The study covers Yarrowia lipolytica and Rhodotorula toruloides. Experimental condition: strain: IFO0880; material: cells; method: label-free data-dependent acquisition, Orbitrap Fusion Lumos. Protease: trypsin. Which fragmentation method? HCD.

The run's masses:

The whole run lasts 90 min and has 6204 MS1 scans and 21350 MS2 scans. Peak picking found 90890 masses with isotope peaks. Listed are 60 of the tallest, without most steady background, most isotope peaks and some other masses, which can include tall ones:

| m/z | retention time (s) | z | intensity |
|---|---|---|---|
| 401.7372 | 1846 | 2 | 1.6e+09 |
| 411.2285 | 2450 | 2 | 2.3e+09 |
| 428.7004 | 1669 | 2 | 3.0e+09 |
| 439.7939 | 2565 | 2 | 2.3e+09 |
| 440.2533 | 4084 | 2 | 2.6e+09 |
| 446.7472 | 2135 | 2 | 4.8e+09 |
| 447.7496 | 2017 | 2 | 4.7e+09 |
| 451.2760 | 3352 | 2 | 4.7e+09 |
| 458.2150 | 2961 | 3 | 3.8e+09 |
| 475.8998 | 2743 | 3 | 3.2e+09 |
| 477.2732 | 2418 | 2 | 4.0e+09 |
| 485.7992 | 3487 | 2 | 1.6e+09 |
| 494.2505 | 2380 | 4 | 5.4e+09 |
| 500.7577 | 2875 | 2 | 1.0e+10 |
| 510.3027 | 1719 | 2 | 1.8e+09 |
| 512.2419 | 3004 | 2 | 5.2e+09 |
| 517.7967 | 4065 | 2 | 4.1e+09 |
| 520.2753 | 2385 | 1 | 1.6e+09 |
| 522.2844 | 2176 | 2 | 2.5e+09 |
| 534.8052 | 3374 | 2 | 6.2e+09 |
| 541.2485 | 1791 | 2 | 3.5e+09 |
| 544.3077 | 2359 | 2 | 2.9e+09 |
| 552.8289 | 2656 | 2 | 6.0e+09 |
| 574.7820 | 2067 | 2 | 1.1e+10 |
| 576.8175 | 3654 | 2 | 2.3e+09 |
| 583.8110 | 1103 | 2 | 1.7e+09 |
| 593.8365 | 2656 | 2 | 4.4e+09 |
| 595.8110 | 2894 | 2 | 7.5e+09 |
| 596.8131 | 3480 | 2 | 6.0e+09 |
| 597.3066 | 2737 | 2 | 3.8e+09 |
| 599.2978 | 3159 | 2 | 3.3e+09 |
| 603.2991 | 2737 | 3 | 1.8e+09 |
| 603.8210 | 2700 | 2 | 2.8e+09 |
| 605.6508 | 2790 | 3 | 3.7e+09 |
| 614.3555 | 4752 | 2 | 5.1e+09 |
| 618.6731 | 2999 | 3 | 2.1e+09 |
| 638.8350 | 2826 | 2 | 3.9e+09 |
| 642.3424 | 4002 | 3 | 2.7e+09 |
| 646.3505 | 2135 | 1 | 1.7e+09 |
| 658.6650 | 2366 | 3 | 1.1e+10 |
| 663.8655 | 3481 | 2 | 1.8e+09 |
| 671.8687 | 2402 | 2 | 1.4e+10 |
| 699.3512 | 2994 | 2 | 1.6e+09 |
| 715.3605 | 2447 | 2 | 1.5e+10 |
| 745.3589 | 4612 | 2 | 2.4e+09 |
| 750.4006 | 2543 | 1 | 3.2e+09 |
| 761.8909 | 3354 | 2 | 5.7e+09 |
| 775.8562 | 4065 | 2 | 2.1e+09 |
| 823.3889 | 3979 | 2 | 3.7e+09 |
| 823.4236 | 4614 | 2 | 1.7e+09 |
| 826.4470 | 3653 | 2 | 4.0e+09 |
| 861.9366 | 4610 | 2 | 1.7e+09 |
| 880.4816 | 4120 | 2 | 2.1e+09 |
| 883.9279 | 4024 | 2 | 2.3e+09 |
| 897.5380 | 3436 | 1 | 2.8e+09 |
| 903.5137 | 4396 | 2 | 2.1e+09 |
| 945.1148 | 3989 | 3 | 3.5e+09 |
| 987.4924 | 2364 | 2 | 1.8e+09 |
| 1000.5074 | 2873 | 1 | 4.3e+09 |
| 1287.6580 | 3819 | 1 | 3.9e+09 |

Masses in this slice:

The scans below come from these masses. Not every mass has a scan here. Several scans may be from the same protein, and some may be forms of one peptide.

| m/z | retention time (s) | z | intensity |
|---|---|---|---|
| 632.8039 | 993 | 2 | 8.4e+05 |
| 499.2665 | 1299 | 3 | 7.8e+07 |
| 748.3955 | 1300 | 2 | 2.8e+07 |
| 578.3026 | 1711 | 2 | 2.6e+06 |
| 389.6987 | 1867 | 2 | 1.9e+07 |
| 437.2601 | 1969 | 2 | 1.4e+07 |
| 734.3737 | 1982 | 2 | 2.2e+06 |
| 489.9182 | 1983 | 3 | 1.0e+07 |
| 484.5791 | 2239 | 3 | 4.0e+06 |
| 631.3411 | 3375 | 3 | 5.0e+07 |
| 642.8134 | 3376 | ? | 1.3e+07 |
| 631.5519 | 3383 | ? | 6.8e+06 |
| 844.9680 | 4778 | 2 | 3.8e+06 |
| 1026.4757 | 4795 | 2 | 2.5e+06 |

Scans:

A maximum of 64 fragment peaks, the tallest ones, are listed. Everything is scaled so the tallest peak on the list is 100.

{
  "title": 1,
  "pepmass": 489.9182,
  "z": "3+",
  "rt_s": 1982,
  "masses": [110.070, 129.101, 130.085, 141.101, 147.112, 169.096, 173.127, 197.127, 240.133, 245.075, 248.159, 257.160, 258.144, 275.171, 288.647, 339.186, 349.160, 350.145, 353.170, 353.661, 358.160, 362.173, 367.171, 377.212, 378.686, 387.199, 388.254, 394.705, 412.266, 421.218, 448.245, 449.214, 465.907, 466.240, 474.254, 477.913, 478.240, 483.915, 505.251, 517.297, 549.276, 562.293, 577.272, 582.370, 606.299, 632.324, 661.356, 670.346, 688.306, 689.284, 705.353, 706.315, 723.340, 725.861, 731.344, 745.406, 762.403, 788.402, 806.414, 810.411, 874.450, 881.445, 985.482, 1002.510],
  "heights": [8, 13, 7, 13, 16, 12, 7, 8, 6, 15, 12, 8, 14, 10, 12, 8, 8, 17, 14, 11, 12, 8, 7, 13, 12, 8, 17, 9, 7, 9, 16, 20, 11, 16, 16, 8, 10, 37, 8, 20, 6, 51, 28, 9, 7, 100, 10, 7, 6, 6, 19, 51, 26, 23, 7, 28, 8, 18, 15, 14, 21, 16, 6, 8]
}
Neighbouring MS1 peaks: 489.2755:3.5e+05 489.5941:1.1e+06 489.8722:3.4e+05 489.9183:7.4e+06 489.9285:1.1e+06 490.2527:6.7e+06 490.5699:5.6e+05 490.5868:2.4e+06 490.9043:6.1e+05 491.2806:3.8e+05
Possible identities: {"QTHVQEIDELQK": "99%"}
From: PH domain-containing protein (AAT19DRAFT_10204, A0A2T0A013)
Peak assignments:
m/z 110.07: imm. H
m/z 129.10: y1-H2O
m/z 130.09: y1-NH3
m/z 147.11: y1
m/z 245.08: internal-DE
m/z 257.16: y2-H2O
m/z 258.14: y2-NH3
m/z 275.17: y2
m/z 288.65: b5-H2O++
m/z 349.16: b3-H2O
m/z 350.15: b3-NH3
m/z 353.17: b6-H2O++
m/z 353.66: b6-NH3++
m/z 358.16: internal-EID
m/z 362.17: b6++
m/z 367.17: b3
m/z 388.25: y3
m/z 449.21: b4-NH3
m/z 466.24: b4
m/z 483.92: precursor-H2O+++
m/z 517.30: y4
m/z 577.27: b5-NH3
m/z 632.32: y5
m/z 670.35: y11++
m/z 706.32: b6-NH3
m/z 723.34: b6
m/z 745.41: y6
m/z 874.45: y7
m/z 985.48: y8-NH3
m/z 1002.51: y8

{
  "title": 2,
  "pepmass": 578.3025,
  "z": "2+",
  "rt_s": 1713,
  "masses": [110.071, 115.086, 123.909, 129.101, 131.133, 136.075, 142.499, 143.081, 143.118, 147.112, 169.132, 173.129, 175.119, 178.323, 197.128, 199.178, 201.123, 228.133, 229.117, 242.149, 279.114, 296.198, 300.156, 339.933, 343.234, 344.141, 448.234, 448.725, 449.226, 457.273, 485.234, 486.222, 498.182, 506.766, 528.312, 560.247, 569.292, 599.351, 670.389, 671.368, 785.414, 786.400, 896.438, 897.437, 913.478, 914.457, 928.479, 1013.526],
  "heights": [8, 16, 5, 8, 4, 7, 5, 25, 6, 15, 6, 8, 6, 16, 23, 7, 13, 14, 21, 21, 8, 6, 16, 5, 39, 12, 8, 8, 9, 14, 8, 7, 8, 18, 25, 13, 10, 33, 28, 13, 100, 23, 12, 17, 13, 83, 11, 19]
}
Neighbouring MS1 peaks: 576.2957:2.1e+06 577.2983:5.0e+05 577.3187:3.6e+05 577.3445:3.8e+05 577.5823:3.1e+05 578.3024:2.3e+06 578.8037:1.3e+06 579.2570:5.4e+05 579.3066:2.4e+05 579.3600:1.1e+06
Possible identities: unidentified

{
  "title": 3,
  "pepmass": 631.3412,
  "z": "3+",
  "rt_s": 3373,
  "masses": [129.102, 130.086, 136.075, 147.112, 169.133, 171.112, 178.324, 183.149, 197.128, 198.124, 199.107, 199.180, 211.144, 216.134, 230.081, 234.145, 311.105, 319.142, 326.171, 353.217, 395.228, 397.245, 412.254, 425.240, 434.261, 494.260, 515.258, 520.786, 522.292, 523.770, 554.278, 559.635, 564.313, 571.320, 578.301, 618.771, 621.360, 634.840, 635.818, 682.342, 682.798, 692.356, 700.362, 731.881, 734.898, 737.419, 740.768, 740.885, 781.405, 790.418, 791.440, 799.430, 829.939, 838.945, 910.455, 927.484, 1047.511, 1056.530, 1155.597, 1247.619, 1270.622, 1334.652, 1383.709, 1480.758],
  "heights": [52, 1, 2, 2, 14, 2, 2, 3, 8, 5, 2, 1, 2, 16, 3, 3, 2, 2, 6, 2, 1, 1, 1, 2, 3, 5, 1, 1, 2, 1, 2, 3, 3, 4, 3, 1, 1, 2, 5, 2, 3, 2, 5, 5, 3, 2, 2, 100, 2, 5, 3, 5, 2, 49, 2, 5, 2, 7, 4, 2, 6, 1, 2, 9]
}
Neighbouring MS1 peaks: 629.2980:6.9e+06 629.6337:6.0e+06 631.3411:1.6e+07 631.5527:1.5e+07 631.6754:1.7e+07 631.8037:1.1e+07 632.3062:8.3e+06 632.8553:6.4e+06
Possible identities: {"SKPVPLDVEQVEHSLSK": "99%"}
From: RNB domain-containing protein (FGENESH: predicted gene_3.87, A0A0K3CB78)
Peak assignments:
m/z 129.10: y1-H2O
m/z 130.09: y1-NH3
m/z 147.11: y1
m/z 169.13: internal-PV-CO
m/z 183.15: internal-PL-CO
m/z 197.13: internal-PV
m/z 198.12: b2-H2O
m/z 199.11: b2-NH3
m/z 211.14: internal-PL
m/z 216.13: b2
m/z 234.15: y2
m/z 326.17: internal-PLD
m/z 395.23: b4-NH3
m/z 412.25: b4
m/z 425.24: internal-VPLD
m/z 434.26: y4
m/z 522.29: internal-PVPLD
m/z 554.28: internal-PLDVE
m/z 559.64: y15+++
m/z 571.32: y5
m/z 578.30: y10++
m/z 621.36: internal-PVPLDV
m/z 635.82: y11++
m/z 682.34: internal-PLDVEQ
m/z 692.36: y12++
m/z 700.36: y6
m/z 731.88: y13-H2O++
m/z 737.42: b7
m/z 740.89: y13++
m/z 790.42: y14++
m/z 799.43: y7
m/z 829.94: b15++
m/z 838.95: y15++
m/z 910.46: y8-NH3
m/z 927.48: y8
m/z 1056.53: y9
m/z 1155.60: y10
m/z 1270.62: y11
m/z 1383.71: y12
m/z 1480.76: y13

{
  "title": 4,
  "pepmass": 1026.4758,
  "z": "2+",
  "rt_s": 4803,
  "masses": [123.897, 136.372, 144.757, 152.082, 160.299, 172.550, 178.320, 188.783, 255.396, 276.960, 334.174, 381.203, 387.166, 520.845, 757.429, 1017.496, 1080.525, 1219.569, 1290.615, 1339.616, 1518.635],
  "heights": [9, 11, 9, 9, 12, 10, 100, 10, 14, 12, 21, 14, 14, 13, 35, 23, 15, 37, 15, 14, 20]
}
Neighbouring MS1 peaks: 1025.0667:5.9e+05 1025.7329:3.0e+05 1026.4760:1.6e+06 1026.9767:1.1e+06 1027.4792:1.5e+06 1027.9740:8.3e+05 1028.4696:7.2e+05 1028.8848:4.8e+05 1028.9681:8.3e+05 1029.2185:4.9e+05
Possible identities: {"LYGLSC[Nethylmaleimide]ASDEMPSPVVMK": "90%"}
From: Zn(2)-C6 transcription factor (Rt10032_c10g4085, A0A511KI74)
Peak assignments:
m/z 334.17: b3
m/z 757.43: y7
m/z 1017.50: y9
m/z 1219.57: y11
m/z 1290.62: y12
m/z 1518.64: y13

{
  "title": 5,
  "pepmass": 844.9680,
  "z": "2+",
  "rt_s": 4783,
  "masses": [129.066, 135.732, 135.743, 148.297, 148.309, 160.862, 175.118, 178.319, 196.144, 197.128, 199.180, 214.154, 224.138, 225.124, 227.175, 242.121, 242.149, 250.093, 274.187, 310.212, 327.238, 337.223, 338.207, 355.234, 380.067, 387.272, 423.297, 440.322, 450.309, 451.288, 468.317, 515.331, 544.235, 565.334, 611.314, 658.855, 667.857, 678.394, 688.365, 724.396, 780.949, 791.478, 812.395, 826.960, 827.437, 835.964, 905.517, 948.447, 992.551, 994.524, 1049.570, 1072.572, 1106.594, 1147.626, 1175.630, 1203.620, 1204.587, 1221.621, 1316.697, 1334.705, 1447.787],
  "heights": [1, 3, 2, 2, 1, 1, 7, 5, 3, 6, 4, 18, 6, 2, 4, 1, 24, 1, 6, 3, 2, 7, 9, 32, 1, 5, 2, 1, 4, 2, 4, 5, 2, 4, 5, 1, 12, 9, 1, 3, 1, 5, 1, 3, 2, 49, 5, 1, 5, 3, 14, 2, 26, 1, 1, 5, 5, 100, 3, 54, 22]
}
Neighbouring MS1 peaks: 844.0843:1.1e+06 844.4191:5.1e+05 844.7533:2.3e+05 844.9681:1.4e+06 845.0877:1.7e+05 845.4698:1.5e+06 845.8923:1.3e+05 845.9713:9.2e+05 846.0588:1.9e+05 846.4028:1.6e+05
Possible identities: {"QLLLN[Deamidated]GGSNLYQIVR": "80%", "QLLLN[Deamidated]GGSNLYQLVR": "15%"}
From: RNB domain-containing protein (FGENESH: predicted gene_3.87, A0A0K3CB78)
Peak assignments for the leading candidate:
m/z 175.12: y1
m/z 199.18: internal-LL-CO
m/z 214.15: a2
m/z 224.14: b2-H2O
m/z 225.12: b2-NH3
m/z 227.18: internal-LL
m/z 242.15: b2
m/z 274.19: y2
m/z 327.24: a3
m/z 337.22: b3-H2O
m/z 338.21: b3-NH3
m/z 355.23: b3
m/z 387.27: y3
m/z 440.32: a4
m/z 450.31: b4-H2O
m/z 451.29: b4-NH3
m/z 468.32: b4
m/z 515.33: y4
m/z 565.33: b5-H2O
m/z 611.31: y11++
m/z 658.86: y12-H2O++
m/z 667.86: y12++
m/z 678.39: y5
m/z 724.40: y13++
m/z 791.48: y6
m/z 835.96: precursor-H2O++
m/z 905.52: y7
m/z 992.55: y8
m/z 994.52: b10-NH3
m/z 1049.57: y9
m/z 1106.59: y10
m/z 1203.62: y11-H2O
m/z 1204.59: y11-NH3
m/z 1221.62: y11
m/z 1316.70: y12-H2O
m/z 1334.71: y12
m/z 1447.79: y13

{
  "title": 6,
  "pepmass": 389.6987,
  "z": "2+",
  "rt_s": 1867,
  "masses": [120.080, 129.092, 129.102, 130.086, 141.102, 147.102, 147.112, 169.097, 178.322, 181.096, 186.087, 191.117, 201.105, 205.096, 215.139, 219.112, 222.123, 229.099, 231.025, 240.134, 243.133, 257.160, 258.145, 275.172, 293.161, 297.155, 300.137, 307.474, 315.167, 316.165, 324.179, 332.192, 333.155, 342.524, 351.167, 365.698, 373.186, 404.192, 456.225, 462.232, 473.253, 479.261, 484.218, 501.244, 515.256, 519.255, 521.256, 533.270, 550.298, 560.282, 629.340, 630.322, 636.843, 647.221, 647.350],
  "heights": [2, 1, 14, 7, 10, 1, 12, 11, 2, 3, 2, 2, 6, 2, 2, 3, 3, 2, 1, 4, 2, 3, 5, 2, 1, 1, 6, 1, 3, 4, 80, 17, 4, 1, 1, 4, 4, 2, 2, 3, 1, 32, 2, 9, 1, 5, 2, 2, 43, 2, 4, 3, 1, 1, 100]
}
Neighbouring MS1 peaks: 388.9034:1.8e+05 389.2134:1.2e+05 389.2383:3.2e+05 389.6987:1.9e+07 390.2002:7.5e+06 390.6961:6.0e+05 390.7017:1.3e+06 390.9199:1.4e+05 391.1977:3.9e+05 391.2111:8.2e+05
Possible identities: {"MPAFGQK": "99%"}
From: Uncharacterized protein (FGENESH: predicted gene_7.100, A0A0K3CDQ8)
Peak assignments:
m/z 120.08: imm. F
m/z 129.10: y1-H2O
m/z 130.09: y1-NH3
m/z 141.10: internal-PA-CO
m/z 147.11: y1
m/z 169.10: internal-PA
m/z 186.09: internal-GQ
m/z 191.12: internal-AF-CO
m/z 201.11: a2
m/z 205.10: internal-FG
m/z 219.11: internal-AF
m/z 229.10: b2
m/z 240.13: y4++
m/z 257.16: y2-H2O
m/z 258.15: y2-NH3
m/z 275.17: y2
m/z 300.14: b3
m/z 315.17: y3-NH3
m/z 316.17: internal-PAF
m/z 324.18: y6++
m/z 332.19: y3
m/z 333.16: internal-FGQ
m/z 373.19: internal-PAFG
m/z 404.19: internal-AFGQ
m/z 462.23: y4-NH3
m/z 479.26: y4
m/z 501.24: internal-PAFGQ
m/z 533.27: y5-NH3
m/z 550.30: y5
m/z 630.32: y6-NH3
m/z 647.35: y6

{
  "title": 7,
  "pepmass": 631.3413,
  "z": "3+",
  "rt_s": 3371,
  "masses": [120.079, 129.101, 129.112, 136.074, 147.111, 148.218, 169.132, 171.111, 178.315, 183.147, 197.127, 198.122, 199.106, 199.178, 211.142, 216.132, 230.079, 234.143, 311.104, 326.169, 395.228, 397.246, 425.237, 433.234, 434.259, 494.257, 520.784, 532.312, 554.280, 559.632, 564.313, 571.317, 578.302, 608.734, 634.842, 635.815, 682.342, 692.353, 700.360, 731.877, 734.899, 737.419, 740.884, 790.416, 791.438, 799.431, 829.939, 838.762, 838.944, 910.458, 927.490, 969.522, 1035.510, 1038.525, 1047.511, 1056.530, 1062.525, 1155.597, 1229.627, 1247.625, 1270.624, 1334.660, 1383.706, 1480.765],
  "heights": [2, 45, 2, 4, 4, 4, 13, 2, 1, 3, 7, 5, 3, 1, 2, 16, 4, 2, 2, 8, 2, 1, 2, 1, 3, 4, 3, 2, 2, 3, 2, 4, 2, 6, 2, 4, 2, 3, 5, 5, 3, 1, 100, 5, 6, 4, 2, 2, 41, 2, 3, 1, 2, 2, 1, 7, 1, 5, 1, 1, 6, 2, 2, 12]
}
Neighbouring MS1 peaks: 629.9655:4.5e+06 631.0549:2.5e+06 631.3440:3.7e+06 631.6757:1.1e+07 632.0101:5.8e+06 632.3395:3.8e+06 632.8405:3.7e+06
The same precursor as scan 3 and at about the same time. Shared peaks include scan 3's y11++, y12, y12++, y13, y13++, y14++, y15++ and y15+++.
Possible identities: {"SKPVPLDVEQVEHSLSK": "99%"}
From: RNB domain-containing protein (FGENESH: predicted gene_3.87, A0A0K3CB78)
Peak assignments:
m/z 129.10: y1-H2O
m/z 147.11: y1
m/z 169.13: internal-PV-CO
m/z 183.15: internal-PL-CO
m/z 197.13: internal-PV
m/z 198.12: b2-H2O
m/z 199.11: b2-NH3
m/z 211.14: internal-PL
m/z 216.13: b2
m/z 234.14: y2
m/z 326.17: internal-PLD
m/z 395.23: b4-NH3
m/z 425.24: internal-VPLD
m/z 434.26: y4
m/z 554.28: internal-PLDVE
m/z 559.63: y15+++
m/z 571.32: y5
m/z 578.30: y10++
m/z 635.82: y11++
m/z 682.34: internal-PLDVEQ
m/z 692.35: y12++
m/z 700.36: y6
m/z 731.88: y13-H2O++
m/z 737.42: b7
m/z 740.88: y13++
m/z 790.42: y14++
m/z 799.43: y7
m/z 829.94: b15++
m/z 838.94: y15++
m/z 910.46: y8-NH3
m/z 927.49: y8
m/z 1038.53: y9-H2O
m/z 1056.53: y9
m/z 1155.60: y10
m/z 1270.62: y11
m/z 1383.71: y12
m/z 1480.77: y13

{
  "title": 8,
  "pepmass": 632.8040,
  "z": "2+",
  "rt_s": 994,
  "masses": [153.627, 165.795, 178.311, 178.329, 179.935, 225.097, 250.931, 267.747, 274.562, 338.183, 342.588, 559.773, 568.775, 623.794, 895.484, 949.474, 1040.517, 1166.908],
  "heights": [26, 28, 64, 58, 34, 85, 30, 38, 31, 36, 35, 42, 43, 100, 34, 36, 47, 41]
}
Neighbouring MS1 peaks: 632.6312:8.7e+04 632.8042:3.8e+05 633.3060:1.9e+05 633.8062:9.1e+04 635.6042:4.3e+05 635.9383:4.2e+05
Possible identities: no peptide assigned

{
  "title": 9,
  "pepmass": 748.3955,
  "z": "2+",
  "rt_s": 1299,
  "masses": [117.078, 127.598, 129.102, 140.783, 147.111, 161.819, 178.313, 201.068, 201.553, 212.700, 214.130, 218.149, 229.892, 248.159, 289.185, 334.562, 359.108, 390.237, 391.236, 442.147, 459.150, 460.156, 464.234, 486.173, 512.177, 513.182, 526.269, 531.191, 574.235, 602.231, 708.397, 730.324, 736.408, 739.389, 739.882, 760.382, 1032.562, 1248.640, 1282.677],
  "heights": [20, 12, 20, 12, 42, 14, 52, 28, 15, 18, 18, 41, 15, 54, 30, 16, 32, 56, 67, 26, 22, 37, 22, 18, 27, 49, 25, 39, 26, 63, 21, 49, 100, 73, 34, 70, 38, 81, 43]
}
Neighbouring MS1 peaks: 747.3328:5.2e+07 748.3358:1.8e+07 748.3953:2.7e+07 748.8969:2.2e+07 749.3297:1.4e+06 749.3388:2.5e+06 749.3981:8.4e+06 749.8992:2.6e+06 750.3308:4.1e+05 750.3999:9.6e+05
Possible identities: {"GRPSQPLPQASETK": "90%"}
From: Uncharacterized protein (FGENESH: predicted gene_7.100, A0A0K3CDQ8)
Peak assignments:
m/z 129.10: y1-H2O
m/z 147.11: y1
m/z 214.13: b2
m/z 248.16: y2
m/z 464.23: y4
m/z 526.27: b5
m/z 736.41: b7
m/z 739.39: precursor-H2O++
m/z 739.88: precursor-NH3++
m/z 760.38: y7
m/z 1032.56: b10
m/z 1248.64: b12
m/z 1282.68: y12

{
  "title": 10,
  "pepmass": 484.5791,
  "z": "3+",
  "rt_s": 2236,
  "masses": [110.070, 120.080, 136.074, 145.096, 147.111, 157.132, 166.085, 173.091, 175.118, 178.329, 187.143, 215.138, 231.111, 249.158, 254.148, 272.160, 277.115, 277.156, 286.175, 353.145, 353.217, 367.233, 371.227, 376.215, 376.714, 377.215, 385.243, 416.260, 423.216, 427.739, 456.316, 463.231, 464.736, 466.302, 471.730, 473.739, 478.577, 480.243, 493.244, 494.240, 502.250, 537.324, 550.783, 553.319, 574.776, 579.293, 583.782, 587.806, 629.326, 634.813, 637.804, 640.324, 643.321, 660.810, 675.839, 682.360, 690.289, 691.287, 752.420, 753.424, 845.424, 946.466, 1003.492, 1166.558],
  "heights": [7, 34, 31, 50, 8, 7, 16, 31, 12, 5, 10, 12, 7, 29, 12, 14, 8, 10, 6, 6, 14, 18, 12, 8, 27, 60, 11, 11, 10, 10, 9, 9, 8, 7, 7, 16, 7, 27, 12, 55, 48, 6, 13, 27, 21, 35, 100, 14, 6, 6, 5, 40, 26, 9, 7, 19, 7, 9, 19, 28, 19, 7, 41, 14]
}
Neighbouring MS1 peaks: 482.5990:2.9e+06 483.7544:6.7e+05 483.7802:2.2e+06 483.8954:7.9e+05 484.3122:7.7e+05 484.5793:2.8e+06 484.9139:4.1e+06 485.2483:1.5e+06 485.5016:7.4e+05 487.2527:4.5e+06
Possible identities: {"TAIYGTYEHQLR": "99%"}
From: RNB domain-containing protein (FGENESH: predicted gene_3.87, A0A0K3CB78)
Peak assignments:
m/z 110.07: imm. H
m/z 136.07: imm. Y
m/z 145.10: a2
m/z 173.09: b2
m/z 175.12: y1
m/z 249.16: internal-IY-CO
m/z 277.16: internal-IY
m/z 286.18: b3
m/z 416.26: y3
m/z 423.22: y6++
m/z 464.74: y7-H2O++
m/z 473.74: y7++
m/z 478.58: precursor-H2O+++
m/z 493.24: y8-H2O++
m/z 502.25: y8++
m/z 553.32: y4
m/z 574.78: y9-H2O++
m/z 583.78: y9++
m/z 640.32: y10++
m/z 675.84: y11++
m/z 682.36: y5
m/z 845.42: y6
m/z 946.47: y7
m/z 1003.49: y8
m/z 1166.56: y9

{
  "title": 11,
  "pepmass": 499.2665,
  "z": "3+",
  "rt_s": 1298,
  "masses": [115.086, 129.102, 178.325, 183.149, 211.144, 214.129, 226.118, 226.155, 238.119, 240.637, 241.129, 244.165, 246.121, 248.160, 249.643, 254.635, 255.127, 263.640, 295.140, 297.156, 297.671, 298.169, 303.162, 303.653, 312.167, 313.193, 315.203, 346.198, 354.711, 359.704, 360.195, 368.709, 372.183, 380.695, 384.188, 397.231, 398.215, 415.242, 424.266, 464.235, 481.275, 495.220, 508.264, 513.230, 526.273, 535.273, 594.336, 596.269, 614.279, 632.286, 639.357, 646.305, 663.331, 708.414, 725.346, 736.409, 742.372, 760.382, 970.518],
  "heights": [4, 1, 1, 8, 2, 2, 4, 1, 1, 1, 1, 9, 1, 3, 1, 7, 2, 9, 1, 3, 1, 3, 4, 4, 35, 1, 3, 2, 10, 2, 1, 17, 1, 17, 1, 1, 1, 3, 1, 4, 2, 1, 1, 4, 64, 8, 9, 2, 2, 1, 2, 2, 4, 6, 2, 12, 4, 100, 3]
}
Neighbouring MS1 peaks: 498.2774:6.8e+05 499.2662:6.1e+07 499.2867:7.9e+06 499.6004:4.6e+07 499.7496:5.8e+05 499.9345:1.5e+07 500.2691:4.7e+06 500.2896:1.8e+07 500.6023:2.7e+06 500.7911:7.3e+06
Same neutral mass as scan 9, at another charge and at about the same time. The peaks in common include scan 9's b2, b5, b7, y2, y4 and y7.
Possible identities: {"GRPSQPLPQASETK": "99%"}
From: Uncharacterized protein (FGENESH: predicted gene_7.100, A0A0K3CDQ8)
Peak assignments:
m/z 129.10: y1-H2O
m/z 183.15: internal-PL-CO
m/z 211.14: internal-PL
m/z 214.13: b2
m/z 226.12: internal-QP
m/z 248.16: y2
m/z 254.64: b5-H2O++
m/z 255.13: b5-NH3++
m/z 263.64: b5++
m/z 297.16: internal-PQA
m/z 303.16: b6-H2O++
m/z 303.65: b6-NH3++
m/z 312.17: b6++
m/z 359.70: b7-H2O++
m/z 360.20: b7-NH3++
m/z 368.71: b7++
m/z 372.18: y7-NH3++
m/z 380.70: y7++
m/z 384.19: internal-PQAS
m/z 398.22: b4
m/z 464.24: y4
m/z 508.26: b5-H2O
m/z 513.23: internal-PQASE
m/z 526.27: b5
m/z 535.27: y5
m/z 614.28: internal-PQASET
m/z 646.31: y6-NH3
m/z 663.33: y6
m/z 708.41: a7
m/z 736.41: b7
m/z 742.37: y7-H2O
m/z 760.38: y7
m/z 970.52: y9

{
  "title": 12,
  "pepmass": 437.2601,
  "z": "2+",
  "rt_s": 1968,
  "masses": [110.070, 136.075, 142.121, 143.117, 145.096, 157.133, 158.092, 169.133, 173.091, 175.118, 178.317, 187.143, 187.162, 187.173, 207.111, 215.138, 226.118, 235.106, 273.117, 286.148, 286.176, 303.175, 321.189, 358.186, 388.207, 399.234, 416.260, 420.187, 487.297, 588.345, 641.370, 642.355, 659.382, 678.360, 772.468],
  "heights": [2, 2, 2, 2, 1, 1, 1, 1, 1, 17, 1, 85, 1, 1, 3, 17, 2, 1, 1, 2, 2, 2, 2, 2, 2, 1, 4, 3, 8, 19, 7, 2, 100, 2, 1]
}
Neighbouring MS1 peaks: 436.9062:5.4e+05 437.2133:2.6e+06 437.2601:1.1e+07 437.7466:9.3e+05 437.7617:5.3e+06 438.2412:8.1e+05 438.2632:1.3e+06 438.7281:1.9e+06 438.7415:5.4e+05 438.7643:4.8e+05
Possible identities: {"TIATALQR": "99%"}
From: PH domain-containing protein (AAT19DRAFT_10204, A0A2T0A013)
Peak assignments:
m/z 145.10: internal-AT-CO
m/z 158.09: y1-NH3
m/z 173.09: internal-AT
m/z 175.12: y1
m/z 187.14: a2
m/z 215.14: b2
m/z 286.15: y2-NH3
m/z 286.18: b3
m/z 303.18: y2
m/z 321.19: y6-H2O++
m/z 399.23: y3-NH3
m/z 416.26: y3
m/z 487.30: y4
m/z 588.35: y5
m/z 641.37: y6-H2O
m/z 642.36: y6-NH3
m/z 659.38: y6
m/z 772.47: y7

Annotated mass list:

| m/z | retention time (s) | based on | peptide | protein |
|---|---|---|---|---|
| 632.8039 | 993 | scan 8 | no label | - |
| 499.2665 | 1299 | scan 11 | GRPSQPLPQASETK | Uncharacterized protein (A0A0K3CDQ8) |
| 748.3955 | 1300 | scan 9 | GRPSQPLPQASETK | Uncharacterized protein (A0A0K3CDQ8) |
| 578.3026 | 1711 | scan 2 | no label | - |
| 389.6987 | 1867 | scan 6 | MPAFGQK | Uncharacterized protein (A0A0K3CDQ8) |
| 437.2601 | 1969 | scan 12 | TIATALQR | PH domain-containing protein (A0A2T0A013) |
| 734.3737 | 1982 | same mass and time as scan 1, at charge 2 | QTHVQEIDELQK | PH domain-containing protein (A0A2T0A013) |
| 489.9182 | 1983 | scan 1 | QTHVQEIDELQK | PH domain-containing protein (A0A2T0A013) |
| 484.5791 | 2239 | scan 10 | TAIYGTYEHQLR | RNB domain-containing protein (A0A0K3CB78) |
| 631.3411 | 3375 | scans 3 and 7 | SKPVPLDVEQVEHSLSK | RNB domain-containing protein (A0A0K3CB78) |
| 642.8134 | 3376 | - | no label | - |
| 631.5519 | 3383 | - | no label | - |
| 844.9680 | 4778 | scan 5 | QLLLN[Deamidated]GGSNLYQIVR (I or L uncertain) | RNB domain-containing protein (A0A0K3CB78) |
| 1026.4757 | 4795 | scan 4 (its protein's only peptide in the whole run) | LYGLSC[Nethylmaleimide]ASDEMPSPVVMK | Zn(2)-C6 transcription factor (A0A511KI74) (rests on one peptide) |

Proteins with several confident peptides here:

- Scans 1 and 12: 2 peptides of PH domain-containing protein (AAT19DRAFT_10204, A0A2T0A013). These scans cover residues 247-266 of its 627 residues.
- Scans 3, 5, 7 and 10: 3 peptides of RNB domain-containing protein (FGENESH: predicted gene_3.87, A0A0K3CB78). These scans cover residues 58-69, 111-127 and 324-338 of its 1128 residues.
- Scans 6, 9 and 11: 2 peptides of Uncharacterized protein (FGENESH: predicted gene_7.100, A0A0K3CDQ8). These scans cover residues 17-23 and 34-47 of its 193 residues.